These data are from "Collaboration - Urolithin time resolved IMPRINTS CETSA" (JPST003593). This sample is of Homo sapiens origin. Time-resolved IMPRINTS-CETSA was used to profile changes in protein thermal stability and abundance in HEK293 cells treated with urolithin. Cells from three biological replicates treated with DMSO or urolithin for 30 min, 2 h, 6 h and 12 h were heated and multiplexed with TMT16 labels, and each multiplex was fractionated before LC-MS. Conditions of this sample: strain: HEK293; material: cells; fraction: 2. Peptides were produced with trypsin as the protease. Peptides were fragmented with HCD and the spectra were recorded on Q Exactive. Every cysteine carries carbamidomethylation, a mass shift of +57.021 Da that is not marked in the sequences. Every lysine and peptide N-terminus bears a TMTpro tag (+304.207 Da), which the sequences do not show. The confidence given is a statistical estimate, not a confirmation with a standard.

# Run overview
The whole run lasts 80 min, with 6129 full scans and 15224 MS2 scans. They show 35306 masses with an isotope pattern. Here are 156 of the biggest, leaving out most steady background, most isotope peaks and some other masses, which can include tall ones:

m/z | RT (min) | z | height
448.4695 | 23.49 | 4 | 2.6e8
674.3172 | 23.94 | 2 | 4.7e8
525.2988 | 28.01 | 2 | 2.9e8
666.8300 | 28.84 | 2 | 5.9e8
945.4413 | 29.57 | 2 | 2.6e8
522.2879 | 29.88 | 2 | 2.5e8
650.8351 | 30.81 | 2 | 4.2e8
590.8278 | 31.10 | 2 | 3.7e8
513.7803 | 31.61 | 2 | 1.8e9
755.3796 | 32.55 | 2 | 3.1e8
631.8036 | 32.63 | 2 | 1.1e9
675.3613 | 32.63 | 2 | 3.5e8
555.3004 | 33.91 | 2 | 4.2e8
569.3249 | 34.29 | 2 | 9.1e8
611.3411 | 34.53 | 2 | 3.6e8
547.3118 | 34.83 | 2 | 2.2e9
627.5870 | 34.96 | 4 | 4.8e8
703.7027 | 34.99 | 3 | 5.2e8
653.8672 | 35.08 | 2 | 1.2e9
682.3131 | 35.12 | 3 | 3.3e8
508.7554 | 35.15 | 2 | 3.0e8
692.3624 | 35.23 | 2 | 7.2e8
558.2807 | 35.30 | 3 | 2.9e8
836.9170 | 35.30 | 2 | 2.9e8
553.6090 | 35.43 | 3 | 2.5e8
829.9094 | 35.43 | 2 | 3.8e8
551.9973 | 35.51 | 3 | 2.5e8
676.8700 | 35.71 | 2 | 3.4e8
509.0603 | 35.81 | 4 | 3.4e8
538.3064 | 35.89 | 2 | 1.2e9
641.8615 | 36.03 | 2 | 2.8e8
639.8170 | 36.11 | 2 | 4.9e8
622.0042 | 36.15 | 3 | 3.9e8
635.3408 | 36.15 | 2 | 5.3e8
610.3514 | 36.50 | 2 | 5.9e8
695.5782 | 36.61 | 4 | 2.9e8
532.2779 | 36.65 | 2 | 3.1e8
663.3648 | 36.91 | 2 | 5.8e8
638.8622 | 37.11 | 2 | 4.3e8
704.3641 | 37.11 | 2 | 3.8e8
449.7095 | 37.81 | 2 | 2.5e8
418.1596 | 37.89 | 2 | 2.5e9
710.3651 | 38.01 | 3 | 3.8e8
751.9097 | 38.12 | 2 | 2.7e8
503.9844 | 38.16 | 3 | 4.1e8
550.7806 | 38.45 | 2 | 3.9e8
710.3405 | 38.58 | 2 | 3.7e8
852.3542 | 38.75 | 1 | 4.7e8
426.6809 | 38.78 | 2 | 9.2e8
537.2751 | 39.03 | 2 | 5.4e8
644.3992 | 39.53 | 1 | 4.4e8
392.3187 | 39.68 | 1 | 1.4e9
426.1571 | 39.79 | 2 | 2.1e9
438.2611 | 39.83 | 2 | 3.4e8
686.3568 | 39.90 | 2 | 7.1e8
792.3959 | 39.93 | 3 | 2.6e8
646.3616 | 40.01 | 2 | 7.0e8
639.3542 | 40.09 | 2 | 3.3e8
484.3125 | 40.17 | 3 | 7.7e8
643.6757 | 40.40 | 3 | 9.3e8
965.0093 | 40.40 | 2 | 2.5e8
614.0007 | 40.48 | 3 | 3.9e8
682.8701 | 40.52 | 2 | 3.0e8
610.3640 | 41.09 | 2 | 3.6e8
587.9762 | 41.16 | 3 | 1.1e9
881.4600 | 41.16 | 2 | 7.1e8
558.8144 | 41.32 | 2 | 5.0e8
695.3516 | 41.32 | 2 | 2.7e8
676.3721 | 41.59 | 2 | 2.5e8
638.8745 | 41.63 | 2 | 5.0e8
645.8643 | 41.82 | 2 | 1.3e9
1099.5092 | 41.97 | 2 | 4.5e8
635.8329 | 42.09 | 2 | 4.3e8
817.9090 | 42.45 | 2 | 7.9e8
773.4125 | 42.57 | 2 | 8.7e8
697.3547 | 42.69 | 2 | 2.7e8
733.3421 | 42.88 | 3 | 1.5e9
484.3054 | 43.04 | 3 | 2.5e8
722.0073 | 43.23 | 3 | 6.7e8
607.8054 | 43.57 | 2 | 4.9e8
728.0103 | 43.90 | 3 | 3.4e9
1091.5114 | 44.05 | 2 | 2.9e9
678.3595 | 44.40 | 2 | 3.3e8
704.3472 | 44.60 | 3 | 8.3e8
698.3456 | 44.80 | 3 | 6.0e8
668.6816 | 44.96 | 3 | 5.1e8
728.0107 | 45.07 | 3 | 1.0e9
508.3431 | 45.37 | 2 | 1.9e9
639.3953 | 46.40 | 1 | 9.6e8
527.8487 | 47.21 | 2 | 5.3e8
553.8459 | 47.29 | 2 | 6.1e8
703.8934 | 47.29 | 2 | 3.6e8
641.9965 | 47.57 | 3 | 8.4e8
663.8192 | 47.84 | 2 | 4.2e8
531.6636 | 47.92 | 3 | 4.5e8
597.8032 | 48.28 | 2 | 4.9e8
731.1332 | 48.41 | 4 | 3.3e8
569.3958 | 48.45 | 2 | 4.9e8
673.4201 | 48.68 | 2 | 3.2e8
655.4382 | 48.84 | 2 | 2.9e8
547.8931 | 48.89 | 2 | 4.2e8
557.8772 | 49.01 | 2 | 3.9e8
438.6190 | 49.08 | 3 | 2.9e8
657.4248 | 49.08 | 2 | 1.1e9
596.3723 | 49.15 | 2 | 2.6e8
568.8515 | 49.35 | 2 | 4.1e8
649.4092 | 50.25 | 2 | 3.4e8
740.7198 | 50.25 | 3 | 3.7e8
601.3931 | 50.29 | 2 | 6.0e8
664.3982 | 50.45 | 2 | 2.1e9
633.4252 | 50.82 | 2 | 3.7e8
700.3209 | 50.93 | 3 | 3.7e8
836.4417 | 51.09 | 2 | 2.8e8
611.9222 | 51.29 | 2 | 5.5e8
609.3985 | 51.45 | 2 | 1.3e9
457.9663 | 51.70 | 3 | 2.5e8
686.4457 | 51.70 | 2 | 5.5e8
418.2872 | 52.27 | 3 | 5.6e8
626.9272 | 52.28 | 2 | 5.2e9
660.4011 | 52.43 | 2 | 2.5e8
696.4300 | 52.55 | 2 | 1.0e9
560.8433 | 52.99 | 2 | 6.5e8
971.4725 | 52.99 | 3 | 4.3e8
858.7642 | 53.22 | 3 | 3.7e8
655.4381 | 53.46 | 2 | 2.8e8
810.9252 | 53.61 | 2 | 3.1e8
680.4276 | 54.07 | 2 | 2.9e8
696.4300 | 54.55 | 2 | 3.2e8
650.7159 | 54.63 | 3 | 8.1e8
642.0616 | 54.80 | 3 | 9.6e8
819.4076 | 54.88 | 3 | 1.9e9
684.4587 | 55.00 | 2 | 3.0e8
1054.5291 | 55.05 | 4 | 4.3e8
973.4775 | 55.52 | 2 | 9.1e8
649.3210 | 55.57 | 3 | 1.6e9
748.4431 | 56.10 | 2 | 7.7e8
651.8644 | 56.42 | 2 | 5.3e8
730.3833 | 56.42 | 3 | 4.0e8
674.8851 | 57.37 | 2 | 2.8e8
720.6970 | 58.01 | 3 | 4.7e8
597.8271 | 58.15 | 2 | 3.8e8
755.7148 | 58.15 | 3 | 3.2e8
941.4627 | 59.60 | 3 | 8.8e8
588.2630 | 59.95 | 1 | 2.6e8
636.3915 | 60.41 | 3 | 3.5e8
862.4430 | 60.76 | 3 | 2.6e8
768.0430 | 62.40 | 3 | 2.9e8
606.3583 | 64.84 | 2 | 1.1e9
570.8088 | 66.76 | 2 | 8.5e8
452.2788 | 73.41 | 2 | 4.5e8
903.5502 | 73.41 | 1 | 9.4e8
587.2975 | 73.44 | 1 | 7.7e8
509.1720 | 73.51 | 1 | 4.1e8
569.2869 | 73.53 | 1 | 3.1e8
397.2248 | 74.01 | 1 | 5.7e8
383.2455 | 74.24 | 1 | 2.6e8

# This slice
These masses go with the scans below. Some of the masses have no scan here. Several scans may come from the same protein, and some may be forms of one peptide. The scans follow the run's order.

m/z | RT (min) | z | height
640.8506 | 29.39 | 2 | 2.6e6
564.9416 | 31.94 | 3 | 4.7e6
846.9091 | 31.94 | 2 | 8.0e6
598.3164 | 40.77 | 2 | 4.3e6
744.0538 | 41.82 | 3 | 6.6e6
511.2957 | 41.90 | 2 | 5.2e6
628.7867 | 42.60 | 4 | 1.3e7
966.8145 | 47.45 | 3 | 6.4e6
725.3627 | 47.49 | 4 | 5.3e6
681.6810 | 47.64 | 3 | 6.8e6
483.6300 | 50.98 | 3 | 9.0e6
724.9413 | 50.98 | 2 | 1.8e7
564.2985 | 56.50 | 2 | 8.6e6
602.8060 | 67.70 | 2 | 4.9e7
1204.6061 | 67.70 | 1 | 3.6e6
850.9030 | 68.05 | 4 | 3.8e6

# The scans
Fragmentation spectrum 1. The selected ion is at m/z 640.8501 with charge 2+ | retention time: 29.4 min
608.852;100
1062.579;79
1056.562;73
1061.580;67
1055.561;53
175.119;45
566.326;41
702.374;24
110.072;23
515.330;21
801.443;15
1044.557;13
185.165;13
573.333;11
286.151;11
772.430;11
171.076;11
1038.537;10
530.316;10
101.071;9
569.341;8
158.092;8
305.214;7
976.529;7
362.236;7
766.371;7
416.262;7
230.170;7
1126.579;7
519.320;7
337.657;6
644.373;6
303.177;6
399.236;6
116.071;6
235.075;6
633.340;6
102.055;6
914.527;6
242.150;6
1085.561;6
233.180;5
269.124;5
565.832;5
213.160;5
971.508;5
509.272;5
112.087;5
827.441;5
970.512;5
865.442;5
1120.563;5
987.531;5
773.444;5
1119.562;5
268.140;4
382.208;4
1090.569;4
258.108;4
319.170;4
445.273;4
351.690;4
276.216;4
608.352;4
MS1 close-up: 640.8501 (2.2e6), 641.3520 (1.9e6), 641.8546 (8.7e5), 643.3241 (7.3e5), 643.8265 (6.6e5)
Candidate sequences:
1) GM(+15.99)QEVLQR (99%)
Protein: Tetratricopeptide repeat protein 7B (TTC7B, Q86TV6)
Fragment annotation:
608.852;100 = p-CH4SO++
1062.579;79 = ?
1056.562;73 = ?
1061.580;67 = ?
1055.561;53 = ?
175.119;45 = y1
566.326;41 = ?
702.374;24 = b4-CH4SO
110.072;23 = ?
515.330;21 = y4
801.443;15 = b5-CH4SO
1044.557;13 = ?
185.165;13 = ?
573.333;11 = b3-CH4SO
286.151;11 = y2-NH3
772.430;11 = y6
171.076;11 = ?
1038.537;10 = ?
530.316;10 = ?
101.071;9 = Imm-Q
569.341;8 = ?
158.092;8 = y1-NH3
305.214;7 = intact tag
976.529;7 = ?
362.236;7 = b1
766.371;7 = b4
416.262;7 = y3
230.170;7 = ?
1126.579;7 = ?
519.320;7 = ?
337.657;6 = ?
644.373;6 = y5
303.177;6 = y2
399.236;6 = y3-NH3
116.071;6 = ?
235.075;6 = ?
633.340;6 = ?
102.055;6 = Imm-E
914.527;6 = b6-CH4SO
242.150;6 = ?
1085.561;6 = ?
233.180;5 = ?
269.124;5 = ?
565.832;5 = ?
213.160;5 = ?
971.508;5 = ?
509.272;5 = b2
112.087;5 = Imm-R-NH3
827.441;5 = ?
970.512;5 = ?
865.442;5 = b5
1120.563;5 = ?
987.531;5 = ?
773.444;5 = ?
1119.562;5 = ?
268.140;4 = ?
382.208;4 = ?
1090.569;4 = ?
258.108;4 = ?
319.170;4 = ?
445.273;4 = b2-CH4SO
351.690;4 = ?
276.216;4 = ?
608.352;4 = ?

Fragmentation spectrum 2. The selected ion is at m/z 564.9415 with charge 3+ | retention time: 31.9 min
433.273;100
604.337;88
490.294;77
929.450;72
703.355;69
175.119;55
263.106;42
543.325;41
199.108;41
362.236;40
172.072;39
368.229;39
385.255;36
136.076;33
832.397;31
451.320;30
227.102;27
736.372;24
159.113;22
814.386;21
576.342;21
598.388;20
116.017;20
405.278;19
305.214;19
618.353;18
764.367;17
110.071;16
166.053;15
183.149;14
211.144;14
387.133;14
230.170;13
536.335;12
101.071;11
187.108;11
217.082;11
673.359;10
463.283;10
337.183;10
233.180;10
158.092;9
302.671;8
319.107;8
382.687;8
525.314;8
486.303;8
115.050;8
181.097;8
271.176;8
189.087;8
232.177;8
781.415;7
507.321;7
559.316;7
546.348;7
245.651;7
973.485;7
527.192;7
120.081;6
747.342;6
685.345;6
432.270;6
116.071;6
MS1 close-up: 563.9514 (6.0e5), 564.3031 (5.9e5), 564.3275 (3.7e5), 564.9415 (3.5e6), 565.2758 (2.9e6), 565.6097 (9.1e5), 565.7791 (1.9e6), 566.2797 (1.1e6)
Candidate sequences:
1) GAGNCPECGTPLR (99%)
Protein: CDK-activating kinase assembly factor MAT1 (MNAT1, P51948)
Fragment annotation:
433.273;100 = b2
604.337;88 = b4
490.294;77 = b3
929.450;72 = y8
703.355;69 = y6
175.119;55 = y1
263.106;42 = ?
543.325;41 = y5
199.108;41 = internal TP
362.236;40 = b1
172.072;39 = internal GN
368.229;39 = y3-NH3
385.255;36 = y3
136.076;33 = ?
832.397;31 = y7
451.320;30 = ?
227.102;27 = internal PE
736.372;24 = a5
159.113;22 = ?
814.386;21 = y7-H2O
576.342;21 = a4
598.388;20 = ?
116.017;20 = ?
405.278;19 = a2
305.214;19 = intact tag
618.353;18 = ?
764.367;17 = b5
110.071;16 = ?
166.053;15 = ?
183.149;14 = internal PL-CO
211.144;14 = internal PL
387.133;14 = internal CPE
230.170;13 = ?
536.335;12 = ?
101.071;11 = ?
187.108;11 = ?
217.082;11 = ?
673.359;10 = ?
463.283;10 = ?
337.183;10 = ?
233.180;10 = ?
158.092;9 = y1-NH3
302.671;8 = ?
319.107;8 = internal CGT
382.687;8 = ?
525.314;8 = y5-H2O
486.303;8 = y4
115.050;8 = ?
181.097;8 = internal TP-H2O
271.176;8 = y2-NH3
189.087;8 = ?
232.177;8 = ?
781.415;7 = ?
507.321;7 = ?
559.316;7 = ?
546.348;7 = ?
245.651;7 = ?
973.485;7 = ?
527.192;7 = ?
120.081;6 = ?
747.342;6 = b5-NH3
685.345;6 = y6-H2O
432.270;6 = ?
116.071;6 = ?

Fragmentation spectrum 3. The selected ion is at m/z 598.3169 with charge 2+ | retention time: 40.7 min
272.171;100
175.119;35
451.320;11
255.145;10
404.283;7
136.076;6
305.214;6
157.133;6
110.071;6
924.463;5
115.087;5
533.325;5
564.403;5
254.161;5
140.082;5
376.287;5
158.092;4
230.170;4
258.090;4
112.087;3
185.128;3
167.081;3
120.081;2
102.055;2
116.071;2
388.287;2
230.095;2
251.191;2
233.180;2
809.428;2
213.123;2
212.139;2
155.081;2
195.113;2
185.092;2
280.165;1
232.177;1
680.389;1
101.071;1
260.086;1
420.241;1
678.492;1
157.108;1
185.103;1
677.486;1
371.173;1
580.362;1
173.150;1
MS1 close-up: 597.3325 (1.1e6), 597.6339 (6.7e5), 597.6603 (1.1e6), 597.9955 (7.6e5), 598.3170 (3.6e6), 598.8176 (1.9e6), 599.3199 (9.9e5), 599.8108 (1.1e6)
Candidate sequences:
1) VEFEDPR (99%)
Protein: Serine/arginine-rich splicing factor 1 (SRSF1, Q07955) (or a close relative)
Fragment annotation:
272.171;100 = y2
175.119;35 = y1
451.320;11 = ?
255.145;10 = y2-NH3
404.283;7 = b1
136.076;6 = ?
305.214;6 = intact tag
157.133;6 = ?
110.071;6 = ?
924.463;5 = b5
115.087;5 = ?
533.325;5 = b2
564.403;5 = ?
254.161;5 = y2-H2O
140.082;5 = ?
376.287;5 = a1
158.092;4 = y1-NH3
230.170;4 = ?
258.090;4 = ?
112.087;3 = Imm-R-NH3
185.128;3 = ?
167.081;3 = ?
120.081;2 = Imm-F
102.055;2 = Imm-E
116.071;2 = ?
388.287;2 = ?
230.095;2 = ?
251.191;2 = ?
233.180;2 = ?
809.428;2 = b4
213.123;2 = ?
212.139;2 = ?
155.081;2 = ?
195.113;2 = ?
185.092;2 = ?
280.165;1 = ?
232.177;1 = ?
680.389;1 = b3
101.071;1 = ?
260.086;1 = ?
420.241;1 = ?
678.492;1 = ?
157.108;1 = y1-H2O
185.103;1 = ?
677.486;1 = ?
371.173;1 = ?
580.362;1 = ?
173.150;1 = ?

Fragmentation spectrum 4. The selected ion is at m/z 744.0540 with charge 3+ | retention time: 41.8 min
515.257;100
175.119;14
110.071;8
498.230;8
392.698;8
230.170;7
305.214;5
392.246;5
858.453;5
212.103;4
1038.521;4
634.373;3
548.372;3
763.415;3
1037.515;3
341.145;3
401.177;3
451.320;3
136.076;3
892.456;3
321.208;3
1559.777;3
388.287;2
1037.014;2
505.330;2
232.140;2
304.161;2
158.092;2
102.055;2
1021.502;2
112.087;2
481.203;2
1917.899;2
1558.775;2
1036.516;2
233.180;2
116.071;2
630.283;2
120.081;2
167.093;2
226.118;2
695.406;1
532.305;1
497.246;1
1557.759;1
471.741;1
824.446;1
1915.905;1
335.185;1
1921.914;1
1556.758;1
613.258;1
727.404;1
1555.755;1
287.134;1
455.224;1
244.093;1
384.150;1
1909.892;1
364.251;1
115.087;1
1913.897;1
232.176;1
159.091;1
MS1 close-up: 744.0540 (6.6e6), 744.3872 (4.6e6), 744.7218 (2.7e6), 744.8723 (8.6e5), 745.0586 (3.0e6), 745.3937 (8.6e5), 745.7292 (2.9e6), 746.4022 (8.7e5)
Candidate sequences:
1) SLEEEEKFDPNER (99%)
Protein: ATP-dependent RNA helicase DHX29 (DHX29, Q7Z478)
Fragment annotation:
515.257;100 = y4
175.119;14 = y1
110.071;8 = ?
498.230;8 = y4-NH3
392.698;8 = ?
230.170;7 = ?
305.214;5 = intact tag
392.246;5 = b1
858.453;5 = b9++
212.103;4 = internal PN
1038.521;4 = ?
634.373;3 = b3
548.372;3 = ?
763.415;3 = b4
1037.515;3 = ?
341.145;3 = internal PNE
401.177;3 = y3-NH3
451.320;3 = ?
136.076;3 = ?
892.456;3 = b5
321.208;3 = ?
1559.777;3 = ?
388.287;2 = ?
1037.014;2 = ?
505.330;2 = b2
232.140;2 = ?
304.161;2 = y2
158.092;2 = y1-NH3
102.055;2 = Imm-E
1021.502;2 = b6
112.087;2 = Imm-R-NH3
481.203;2 = ?
1917.899;2 = ?
1558.775;2 = ?
1036.516;2 = ?
233.180;2 = ?
116.071;2 = ?
630.283;2 = y5
120.081;2 = Imm-F
167.093;2 = ?
226.118;2 = ?
695.406;1 = internal KFD
532.305;1 = ?
497.246;1 = y4-H2O
1557.759;1 = ?
471.741;1 = ?
824.446;1 = internal EKFD
1915.905;1 = ?
335.185;1 = ?
1921.914;1 = ?
1556.758;1 = ?
613.258;1 = y5-NH3
727.404;1 = b7++
1555.755;1 = ?
287.134;1 = y2-NH3
455.224;1 = ?
244.093;1 = internal NE
384.150;1 = ?
1909.892;1 = ?
364.251;1 = a1
115.087;1 = ?
1913.897;1 = ?
232.176;1 = ?
159.091;1 = ?

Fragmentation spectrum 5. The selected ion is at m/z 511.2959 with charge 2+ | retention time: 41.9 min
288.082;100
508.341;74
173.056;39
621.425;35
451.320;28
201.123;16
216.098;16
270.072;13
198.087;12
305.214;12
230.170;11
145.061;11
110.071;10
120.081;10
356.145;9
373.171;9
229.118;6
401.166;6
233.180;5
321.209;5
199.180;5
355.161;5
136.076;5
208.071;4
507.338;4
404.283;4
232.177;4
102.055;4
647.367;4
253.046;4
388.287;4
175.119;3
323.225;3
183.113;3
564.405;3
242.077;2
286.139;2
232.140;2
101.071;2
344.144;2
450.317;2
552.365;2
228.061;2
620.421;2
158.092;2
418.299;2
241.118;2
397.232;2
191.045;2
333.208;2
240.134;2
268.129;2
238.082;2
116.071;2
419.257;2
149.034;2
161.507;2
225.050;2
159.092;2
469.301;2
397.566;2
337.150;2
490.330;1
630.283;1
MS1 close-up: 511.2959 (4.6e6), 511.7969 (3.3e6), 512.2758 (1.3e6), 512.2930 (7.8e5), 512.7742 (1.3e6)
Candidate sequences: unassigned

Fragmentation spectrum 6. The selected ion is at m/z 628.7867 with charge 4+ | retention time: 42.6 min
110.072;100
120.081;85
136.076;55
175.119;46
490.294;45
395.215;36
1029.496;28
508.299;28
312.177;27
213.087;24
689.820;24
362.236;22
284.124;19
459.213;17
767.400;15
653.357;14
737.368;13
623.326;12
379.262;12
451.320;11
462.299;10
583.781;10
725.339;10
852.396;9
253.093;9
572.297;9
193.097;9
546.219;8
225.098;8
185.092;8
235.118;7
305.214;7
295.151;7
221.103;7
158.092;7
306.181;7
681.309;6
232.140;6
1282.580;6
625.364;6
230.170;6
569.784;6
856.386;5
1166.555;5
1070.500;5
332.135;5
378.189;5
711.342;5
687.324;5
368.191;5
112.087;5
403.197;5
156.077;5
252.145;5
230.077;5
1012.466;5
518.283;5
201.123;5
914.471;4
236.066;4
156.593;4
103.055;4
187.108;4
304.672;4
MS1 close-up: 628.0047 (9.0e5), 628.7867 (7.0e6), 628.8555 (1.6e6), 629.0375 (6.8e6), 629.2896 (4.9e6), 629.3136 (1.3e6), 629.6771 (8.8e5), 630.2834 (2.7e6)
Candidate sequences:
1) GQYNFDHPDAFDNDLM(+15.99)HR (99%)
Protein: Uridine-cytidine kinase 1 (UCK1, Q9HA47)
Fragment annotation:
110.072;100 = Imm-H
120.081;85 = Imm-F
136.076;55 = Imm-Y
175.119;46 = y1
490.294;45 = b2
395.215;36 = y3-CH4SO
1029.496;28 = b6
508.299;28 = y4-CH4SO
312.177;27 = y2
213.087;24 = internal PD
689.820;24 = b9++
362.236;22 = b1
284.124;19 = internal PDA
459.213;17 = y3
767.400;15 = b4
653.357;14 = b3
737.368;13 = y6-CH4SO
623.326;12 = y5-CH4SO
379.262;12 = ?
451.320;11 = ?
462.299;10 = a2
583.781;10 = b7++
725.339;10 = b10++
852.396;9 = y7-CH4SO
253.093;9 = internal DH
572.297;9 = y4
193.097;9 = ?
546.219;8 = internal PDAFD
225.098;8 = internal DH-CO
185.092;8 = internal PD-CO
235.118;7 = internal HP
305.214;7 = intact tag
295.151;7 = y2-NH3
221.103;7 = ?
158.092;7 = y1-NH3
306.181;7 = ?
681.309;6 = b9-NH3++
232.140;6 = ?
1282.580;6 = y11-CH4SO
625.364;6 = a3
230.170;6 = ?
569.784;6 = ?
856.386;5 = b12++
1166.555;5 = b7
1070.500;5 = y9-CH4SO
332.135;5 = ?
378.189;5 = ?
711.342;5 = ?
687.324;5 = y5
368.191;5 = ?
112.087;5 = Imm-R-NH3
403.197;5 = ?
156.077;5 = ?
252.145;5 = ?
230.077;5 = internal DN
1012.466;5 = b6-NH3
518.283;5 = ?
201.123;5 = ?
914.471;4 = b5
236.066;4 = ?
156.593;4 = y2++
103.055;4 = ?
187.108;4 = ?
304.672;4 = ?

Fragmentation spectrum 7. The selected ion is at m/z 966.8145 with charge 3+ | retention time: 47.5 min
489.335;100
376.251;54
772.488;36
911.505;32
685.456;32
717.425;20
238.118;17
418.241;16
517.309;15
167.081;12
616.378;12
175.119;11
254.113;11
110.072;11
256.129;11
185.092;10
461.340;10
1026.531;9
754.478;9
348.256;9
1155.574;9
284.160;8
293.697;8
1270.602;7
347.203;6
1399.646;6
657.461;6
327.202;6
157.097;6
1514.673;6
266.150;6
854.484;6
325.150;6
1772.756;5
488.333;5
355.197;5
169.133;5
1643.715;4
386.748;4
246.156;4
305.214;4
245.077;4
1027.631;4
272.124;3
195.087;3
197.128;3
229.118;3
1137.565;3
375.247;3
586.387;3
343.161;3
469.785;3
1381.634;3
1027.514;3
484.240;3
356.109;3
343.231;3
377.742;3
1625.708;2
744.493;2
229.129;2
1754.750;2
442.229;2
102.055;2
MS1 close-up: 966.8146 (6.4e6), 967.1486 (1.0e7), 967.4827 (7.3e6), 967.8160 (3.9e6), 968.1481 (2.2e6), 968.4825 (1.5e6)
Candidate sequences:
1) AIPVSPSAVEEDEDEDGHTVVATAR (99%)
Protein: Tight junction protein 1 (TJP1, Q07157)
Fragment annotation:
489.335;100 = b2
376.251;54 = b1
772.488;36 = b5
911.505;32 = y9
685.456;32 = b4
717.425;20 = y7
238.118;17 = internal PSA-H2O
418.241;16 = y4
517.309;15 = y5
167.081;12 = internal SP-H2O
616.378;12 = y6
175.119;11 = y1
254.113;11 = internal SPS-H2O
110.072;11 = Imm-H
256.129;11 = internal PSA
185.092;10 = internal SP
461.340;10 = a2
1026.531;9 = y10
754.478;9 = b5-H2O
348.256;9 = a1
1155.574;9 = y11
284.160;8 = internal PVS
293.697;8 = ?
1270.602;7 = y12
347.203;6 = y3
1399.646;6 = y13
657.461;6 = a4
327.202;6 = ?
157.097;6 = internal SP-CO
1514.673;6 = y14
266.150;6 = internal PVS-H2O
854.484;6 = y8
325.150;6 = ?
1772.756;5 = y16
488.333;5 = ?
355.197;5 = internal PSAV
169.133;5 = internal PV-CO
1643.715;4 = y15
386.748;4 = ?
246.156;4 = y2
305.214;4 = intact tag
245.077;4 = internal ED
1027.631;4 = ?
272.124;3 = internal SPS
195.087;3 = internal GH
197.128;3 = internal PV
229.118;3 = internal VE
1137.565;3 = y11-H2O
375.247;3 = ?
586.387;3 = b3
343.161;3 = internal SPSA
469.785;3 = ?
1381.634;3 = y13-H2O
1027.514;3 = ?
484.240;3 = internal PSAVE
356.109;3 = ?
343.231;3 = ?
377.742;3 = ?
1625.708;2 = y15-H2O
744.493;2 = a5
229.129;2 = y2-NH3
1754.750;2 = y16-H2O
442.229;2 = ?
102.055;2 = Imm-E

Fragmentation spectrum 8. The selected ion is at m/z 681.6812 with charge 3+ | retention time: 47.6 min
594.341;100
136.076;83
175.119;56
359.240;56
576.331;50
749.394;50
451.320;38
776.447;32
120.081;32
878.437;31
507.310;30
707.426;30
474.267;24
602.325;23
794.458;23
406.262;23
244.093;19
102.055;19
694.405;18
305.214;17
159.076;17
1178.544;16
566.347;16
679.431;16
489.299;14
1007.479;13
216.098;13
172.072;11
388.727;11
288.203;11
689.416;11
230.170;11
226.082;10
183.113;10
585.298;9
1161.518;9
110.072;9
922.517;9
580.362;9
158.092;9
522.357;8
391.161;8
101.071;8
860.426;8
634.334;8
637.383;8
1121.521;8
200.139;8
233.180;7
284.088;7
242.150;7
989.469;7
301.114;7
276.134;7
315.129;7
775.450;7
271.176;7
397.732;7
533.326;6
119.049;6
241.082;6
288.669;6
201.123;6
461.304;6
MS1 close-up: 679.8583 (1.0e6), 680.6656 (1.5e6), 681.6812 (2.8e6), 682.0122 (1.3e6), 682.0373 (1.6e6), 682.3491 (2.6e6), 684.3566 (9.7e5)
Candidate sequences:
1) TTSISAGNEEFQDAIR (99%)
Protein: Centrosomal protein of 76 kDa (CEP76, Q8TAP6)
Fragment annotation:
594.341;100 = b3
136.076;83 = ?
175.119;56 = y1
359.240;56 = y3
576.331;50 = b3-H2O
749.394;50 = y6
451.320;38 = ?
776.447;32 = b5-H2O
120.081;32 = Imm-F
878.437;31 = y7
507.310;30 = b2
707.426;30 = b4
474.267;24 = y4
602.325;23 = y5
794.458;23 = b5
406.262;23 = b1
244.093;19 = internal NE
102.055;19 = Imm-E
694.405;18 = ?
305.214;17 = intact tag
159.076;17 = internal SA
1178.544;16 = y10
566.347;16 = a3
679.431;16 = a4
489.299;14 = b2-H2O
1007.479;13 = y8
216.098;13 = internal SAG
172.072;11 = internal GN
388.727;11 = ?
288.203;11 = y2
689.416;11 = b4-H2O
230.170;11 = ?
226.082;10 = internal NE-H2O
183.113;10 = internal SI-H2O
585.298;9 = y5-NH3
1161.518;9 = y10-NH3
110.072;9 = ?
922.517;9 = b7
580.362;9 = ?
158.092;9 = y1-NH3
522.357;8 = ?
391.161;8 = internal FQD
101.071;8 = Imm-Q
860.426;8 = y7-H2O
634.334;8 = ?
637.383;8 = ?
1121.521;8 = y9
200.139;8 = ?
233.180;7 = ?
284.088;7 = ?
242.150;7 = ?
989.469;7 = y8-H2O
301.114;7 = internal GNE
276.134;7 = internal FQ
315.129;7 = internal QDA
775.450;7 = ?
271.176;7 = y2-NH3
397.732;7 = ?
533.326;6 = ?
119.049;6 = ?
241.082;6 = ?
288.669;6 = ?
201.123;6 = internal SI
461.304;6 = ?

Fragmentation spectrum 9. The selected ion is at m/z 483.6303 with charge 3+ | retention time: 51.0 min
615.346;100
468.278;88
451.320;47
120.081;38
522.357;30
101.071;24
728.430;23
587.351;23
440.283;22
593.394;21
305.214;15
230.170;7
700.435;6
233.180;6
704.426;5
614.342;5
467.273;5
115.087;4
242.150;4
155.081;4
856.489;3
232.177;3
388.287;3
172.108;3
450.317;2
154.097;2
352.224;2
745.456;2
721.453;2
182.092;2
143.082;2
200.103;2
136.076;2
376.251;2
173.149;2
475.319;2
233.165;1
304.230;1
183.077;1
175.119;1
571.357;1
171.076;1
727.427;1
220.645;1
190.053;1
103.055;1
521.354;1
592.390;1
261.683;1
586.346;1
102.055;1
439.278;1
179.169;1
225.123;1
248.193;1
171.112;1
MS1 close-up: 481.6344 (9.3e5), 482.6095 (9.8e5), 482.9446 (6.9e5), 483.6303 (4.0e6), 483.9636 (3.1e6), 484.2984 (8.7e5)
Candidate sequences:
1) YFLQAAK (99%)
Protein: Xaa-Pro aminopeptidase 1 (XPNPEP1, Q9NQW7)
Fragment annotation:
615.346;100 = b2
468.278;88 = b1
451.320;47 = y1
120.081;38 = Imm-F
522.357;30 = y2
101.071;24 = Imm-Q
728.430;23 = b3
587.351;23 = a2
440.283;22 = a1
593.394;21 = y3
305.214;15 = intact tag
230.170;7 = ?
700.435;6 = a3
233.180;6 = ?
704.426;5 = y4-NH3
614.342;5 = ?
467.273;5 = ?
115.087;4 = internal AA-CO
242.150;4 = internal LQ
155.081;4 = ?
856.489;3 = b4
232.177;3 = ?
388.287;3 = ?
172.108;3 = internal QA-CO
450.317;2 = ?
154.097;2 = ?
352.224;2 = ?
745.456;2 = ?
721.453;2 = y4
182.092;2 = ?
143.082;2 = internal AA
200.103;2 = internal QA
136.076;2 = Imm-Y
376.251;2 = ?
173.149;2 = ?
475.319;2 = ?
233.165;1 = ?
304.230;1 = ?
183.077;1 = ?
175.119;1 = ?
571.357;1 = ?
171.076;1 = ?
727.427;1 = ?
220.645;1 = ?
190.053;1 = ?
103.055;1 = ?
521.354;1 = ?
592.390;1 = ?
261.683;1 = y2++
586.346;1 = ?
102.055;1 = ?
439.278;1 = ?
179.169;1 = ?
225.123;1 = ?
248.193;1 = ?
171.112;1 = ?

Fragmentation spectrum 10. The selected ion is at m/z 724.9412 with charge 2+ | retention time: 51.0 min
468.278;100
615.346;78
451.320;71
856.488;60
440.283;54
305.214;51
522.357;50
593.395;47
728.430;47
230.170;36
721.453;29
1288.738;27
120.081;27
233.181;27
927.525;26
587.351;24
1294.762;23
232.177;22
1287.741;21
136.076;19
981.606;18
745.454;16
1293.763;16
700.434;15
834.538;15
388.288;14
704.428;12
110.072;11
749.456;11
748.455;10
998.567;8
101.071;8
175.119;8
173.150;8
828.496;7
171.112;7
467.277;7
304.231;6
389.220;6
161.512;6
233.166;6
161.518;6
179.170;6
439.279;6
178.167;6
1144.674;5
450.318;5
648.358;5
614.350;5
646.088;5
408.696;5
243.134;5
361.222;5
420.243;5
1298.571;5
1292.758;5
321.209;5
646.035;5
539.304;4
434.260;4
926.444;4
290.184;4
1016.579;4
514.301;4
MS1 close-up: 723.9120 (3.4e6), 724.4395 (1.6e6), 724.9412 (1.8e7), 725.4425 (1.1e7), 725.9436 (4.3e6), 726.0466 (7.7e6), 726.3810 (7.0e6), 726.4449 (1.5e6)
The same neutral mass as scan 9, at another charge and at about the same time. The peaks in common include that scan's b1, b2, b3, b4, y1, y2, y3 and y4.
Candidate sequences:
1) YFLQAAK (99%)
Protein: Xaa-Pro aminopeptidase 1 (XPNPEP1, Q9NQW7)
Fragment annotation:
468.278;100 = b1
615.346;78 = b2
451.320;71 = y1
856.488;60 = b4
440.283;54 = a1
305.214;51 = intact tag
522.357;50 = y2
593.395;47 = y3
728.430;47 = b3
230.170;36 = ?
721.453;29 = y4
1288.738;27 = ?
120.081;27 = Imm-F
233.181;27 = ?
927.525;26 = b5
587.351;24 = a2
1294.762;23 = ?
232.177;22 = ?
1287.741;21 = ?
136.076;19 = Imm-Y
981.606;18 = y6
745.454;16 = ?
1293.763;16 = ?
700.434;15 = a3
834.538;15 = y5
388.288;14 = ?
704.428;12 = y4-NH3
110.072;11 = ?
749.456;11 = ?
748.455;10 = ?
998.567;8 = b6
101.071;8 = Imm-Q
175.119;8 = ?
173.150;8 = ?
828.496;7 = a4
171.112;7 = ?
467.277;7 = ?
304.231;6 = ?
389.220;6 = internal FLQ
161.512;6 = ?
233.166;6 = ?
161.518;6 = ?
179.170;6 = ?
439.279;6 = ?
178.167;6 = ?
1144.674;5 = ?
450.318;5 = ?
648.358;5 = ?
614.350;5 = ?
646.088;5 = ?
408.696;5 = ?
243.134;5 = ?
361.222;5 = ?
420.243;5 = ?
1298.571;5 = ?
1292.758;5 = ?
321.209;5 = ?
646.035;5 = ?
539.304;4 = ?
434.260;4 = ?
926.444;4 = ?
290.184;4 = ?
1016.579;4 = ?
514.301;4 = ?

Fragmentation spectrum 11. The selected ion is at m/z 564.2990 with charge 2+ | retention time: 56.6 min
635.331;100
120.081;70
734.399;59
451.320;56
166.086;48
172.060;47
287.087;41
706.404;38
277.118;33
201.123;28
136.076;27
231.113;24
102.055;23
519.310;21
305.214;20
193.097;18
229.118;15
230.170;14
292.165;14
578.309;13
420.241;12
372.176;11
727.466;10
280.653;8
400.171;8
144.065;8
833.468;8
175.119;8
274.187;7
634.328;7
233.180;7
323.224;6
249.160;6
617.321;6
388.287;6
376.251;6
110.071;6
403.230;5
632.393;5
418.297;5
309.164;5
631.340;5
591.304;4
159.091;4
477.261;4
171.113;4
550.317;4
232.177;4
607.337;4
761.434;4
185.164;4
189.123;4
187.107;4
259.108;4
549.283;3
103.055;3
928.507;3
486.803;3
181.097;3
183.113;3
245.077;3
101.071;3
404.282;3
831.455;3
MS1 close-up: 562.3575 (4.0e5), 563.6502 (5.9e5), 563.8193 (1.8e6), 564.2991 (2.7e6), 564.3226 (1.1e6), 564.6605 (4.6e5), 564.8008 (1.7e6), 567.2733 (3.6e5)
Candidate sequences:
1) DGTGVVEF (99%)
Protein: Serine/arginine-rich splicing factor 1 (SRSF1, Q07955)
Fragment annotation:
635.331;100 = b4
120.081;70 = Imm-F
734.399;59 = b5
451.320;56 = ?
166.086;48 = y1
172.060;47 = ?
287.087;41 = ?
706.404;38 = a5
277.118;33 = y2-H2O
201.123;28 = ?
136.076;27 = ?
231.113;24 = ?
102.055;23 = Imm-E
519.310;21 = ?
305.214;20 = intact tag
193.097;18 = ?
229.118;15 = ?
230.170;14 = ?
292.165;14 = ?
578.309;13 = b3
420.241;12 = b1
372.176;11 = ?
727.466;10 = ?
280.653;8 = ?
400.171;8 = ?
144.065;8 = ?
833.468;8 = b6
175.119;8 = ?
274.187;7 = ?
634.328;7 = ?
233.180;7 = ?
323.224;6 = ?
249.160;6 = ?
617.321;6 = b4-H2O
388.287;6 = ?
376.251;6 = ?
110.071;6 = ?
403.230;5 = ?
632.393;5 = ?
418.297;5 = ?
309.164;5 = ?
631.340;5 = ?
591.304;4 = ?
159.091;4 = ?
477.261;4 = b2
171.113;4 = ?
550.317;4 = a3
232.177;4 = ?
607.337;4 = a4
761.434;4 = ?
185.164;4 = ?
189.123;4 = ?
187.107;4 = ?
259.108;4 = ?
549.283;3 = ?
103.055;3 = ?
928.507;3 = ?
486.803;3 = ?
181.097;3 = ?
183.113;3 = ?
245.077;3 = ?
101.071;3 = ?
404.282;3 = ?
831.455;3 = ?

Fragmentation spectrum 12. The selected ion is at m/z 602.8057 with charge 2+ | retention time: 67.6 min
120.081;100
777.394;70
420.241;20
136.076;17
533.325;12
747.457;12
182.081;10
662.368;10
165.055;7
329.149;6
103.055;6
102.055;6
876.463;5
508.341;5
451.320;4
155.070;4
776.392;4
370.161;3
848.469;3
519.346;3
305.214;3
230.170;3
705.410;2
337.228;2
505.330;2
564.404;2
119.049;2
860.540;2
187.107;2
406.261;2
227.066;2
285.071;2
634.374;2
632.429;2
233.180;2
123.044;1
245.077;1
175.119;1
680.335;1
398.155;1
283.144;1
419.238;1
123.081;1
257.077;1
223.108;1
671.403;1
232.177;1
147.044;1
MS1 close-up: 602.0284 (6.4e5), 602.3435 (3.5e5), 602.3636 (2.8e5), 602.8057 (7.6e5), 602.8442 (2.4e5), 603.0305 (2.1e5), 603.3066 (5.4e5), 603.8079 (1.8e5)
Candidate sequences:
1) DIEDVFY (98%)
Protein: Serine/arginine-rich splicing factor 1 (SRSF1, Q07955)
Fragment annotation:
120.081;100 = Imm-F
777.394;70 = b4
420.241;20 = b1
136.076;17 = Imm-Y
533.325;12 = b2
747.457;12 = ?
182.081;10 = y1
662.368;10 = b3
165.055;7 = ?
329.149;6 = y2
103.055;6 = ?
102.055;6 = Imm-E
876.463;5 = b5
508.341;5 = ?
451.320;4 = ?
155.070;4 = ?
776.392;4 = ?
370.161;3 = ?
848.469;3 = a5
519.346;3 = ?
305.214;3 = intact tag
230.170;3 = ?
705.410;2 = ?
337.228;2 = ?
505.330;2 = a2
564.404;2 = ?
119.049;2 = ?
860.540;2 = ?
187.107;2 = ?
406.261;2 = ?
227.066;2 = internal ED-H2O
285.071;2 = ?
634.374;2 = a3
632.429;2 = ?
233.180;2 = ?
123.044;1 = ?
245.077;1 = internal ED
175.119;1 = ?
680.335;1 = ?
398.155;1 = ?
283.144;1 = ?
419.238;1 = ?
123.081;1 = ?
257.077;1 = ?
223.108;1 = ?
671.403;1 = ?
232.177;1 = ?
147.044;1 = ?

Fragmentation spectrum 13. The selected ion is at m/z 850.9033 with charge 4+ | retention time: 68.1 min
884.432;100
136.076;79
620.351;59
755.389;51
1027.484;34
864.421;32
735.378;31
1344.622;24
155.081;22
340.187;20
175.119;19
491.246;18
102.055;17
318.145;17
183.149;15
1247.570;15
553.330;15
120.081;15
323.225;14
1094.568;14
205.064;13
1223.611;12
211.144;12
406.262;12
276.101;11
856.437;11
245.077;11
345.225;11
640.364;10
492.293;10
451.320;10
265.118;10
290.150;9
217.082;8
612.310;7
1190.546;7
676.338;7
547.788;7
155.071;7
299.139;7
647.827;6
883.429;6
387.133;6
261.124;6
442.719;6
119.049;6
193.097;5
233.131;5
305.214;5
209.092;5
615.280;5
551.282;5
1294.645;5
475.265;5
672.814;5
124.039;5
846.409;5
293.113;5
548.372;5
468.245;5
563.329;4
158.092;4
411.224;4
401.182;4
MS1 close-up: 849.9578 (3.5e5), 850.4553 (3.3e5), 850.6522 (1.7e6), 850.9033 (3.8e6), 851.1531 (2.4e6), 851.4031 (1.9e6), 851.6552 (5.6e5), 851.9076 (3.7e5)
Candidate sequences:
1) TFSDEPLEAGM(+15.99)IVTDEPGYYEDGAFGIR at M+1 (99%)
Protein: Xaa-Pro aminopeptidase 1 (XPNPEP1, Q9NQW7)
Fragment annotation:
884.432;100 = b5
136.076;79 = Imm-Y
620.351;59 = y6
755.389;51 = b4
1027.484;34 = y9
864.421;32 = y8
735.378;31 = y7
1344.622;24 = y12
155.081;22 = internal PG
340.187;20 = internal EPL
175.119;19 = y1
491.246;18 = ?
102.055;17 = Imm-E
318.145;17 = internal PGY
183.149;15 = internal PL-CO
1247.570;15 = y11
553.330;15 = b2
120.081;15 = Imm-F
323.225;14 = ?
1094.568;14 = b7
205.064;13 = internal GM(+15.99)
1223.611;12 = b8
211.144;12 = internal PL
406.262;12 = b1
276.101;11 = internal AGM(+15.99)
856.437;11 = a5
245.077;11 = internal DE
345.225;11 = y3
640.364;10 = b3
492.293;10 = y4
451.320;10 = ?
265.118;10 = internal YE-CO
290.150;9 = ?
217.082;8 = internal TD
612.310;7 = ?
1190.546;7 = y10
676.338;7 = ?
547.788;7 = ?
155.071;7 = ?
299.139;7 = ?
647.827;6 = ?
883.429;6 = ?
387.133;6 = ?
261.124;6 = internal M(+15.99)I
442.719;6 = ?
119.049;6 = ?
193.097;5 = ?
233.131;5 = internal M(+15.99)I-CO
305.214;5 = intact tag
209.092;5 = ?
615.280;5 = y11-H2O++
551.282;5 = ?
1294.645;5 = b9
475.265;5 = y4-NH3
672.814;5 = y12++
124.039;5 = ?
846.409;5 = ?
293.113;5 = internal YE
548.372;5 = ?
468.245;5 = internal PLEAG
563.329;4 = y5
158.092;4 = y1-NH3
411.224;4 = internal PLEA
401.182;4 = ?

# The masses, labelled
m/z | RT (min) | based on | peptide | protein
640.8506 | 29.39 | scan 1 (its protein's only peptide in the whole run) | GM(+15.99)QEVLQR | TTC7B (rests on one peptide)
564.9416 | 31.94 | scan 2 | GAGNCPECGTPLR | MNAT1
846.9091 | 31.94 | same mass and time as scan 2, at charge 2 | GAGNCPECGTPLR | MNAT1
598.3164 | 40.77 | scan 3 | VEFEDPR | SRSF1 (or a close relative)
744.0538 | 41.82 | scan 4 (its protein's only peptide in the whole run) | SLEEEEKFDPNER | DHX29 (rests on one peptide)
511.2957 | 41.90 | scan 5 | unlabelled | -
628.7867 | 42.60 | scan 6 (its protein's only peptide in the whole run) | GQYNFDHPDAFDNDLM(+15.99)HR | UCK1 (rests on one peptide)
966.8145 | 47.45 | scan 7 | AIPVSPSAVEEDEDEDGHTVVATAR | TJP1
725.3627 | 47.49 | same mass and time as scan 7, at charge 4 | AIPVSPSAVEEDEDEDGHTVVATAR | TJP1
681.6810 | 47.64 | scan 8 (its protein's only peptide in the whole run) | TTSISAGNEEFQDAIR | CEP76 (rests on one peptide)
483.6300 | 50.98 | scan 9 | YFLQAAK | XPNPEP1
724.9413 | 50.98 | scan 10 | YFLQAAK | XPNPEP1
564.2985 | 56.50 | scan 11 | DGTGVVEF | SRSF1
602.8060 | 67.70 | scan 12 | DIEDVFY | SRSF1
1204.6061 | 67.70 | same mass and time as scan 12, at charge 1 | DIEDVFY | SRSF1
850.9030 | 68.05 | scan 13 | TFSDEPLEAGM(+15.99)IVTDEPGYYEDGAFGIR at M+1 | XPNPEP1

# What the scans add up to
- Scans 3, 11 and 12: 3 peptides of Serine/arginine-rich splicing factor 1 (SRSF1, Q07955). These scans cover residues 31-37, 59-65 and 155-162 of its 248 residues. 1 of the peptides could also come from a close relative.
- Scans 9, 10 and 13: 2 peptides of Xaa-Pro aminopeptidase 1 (XPNPEP1, Q9NQW7). These scans cover residues 78-84 and 508-535 of its 623 residues.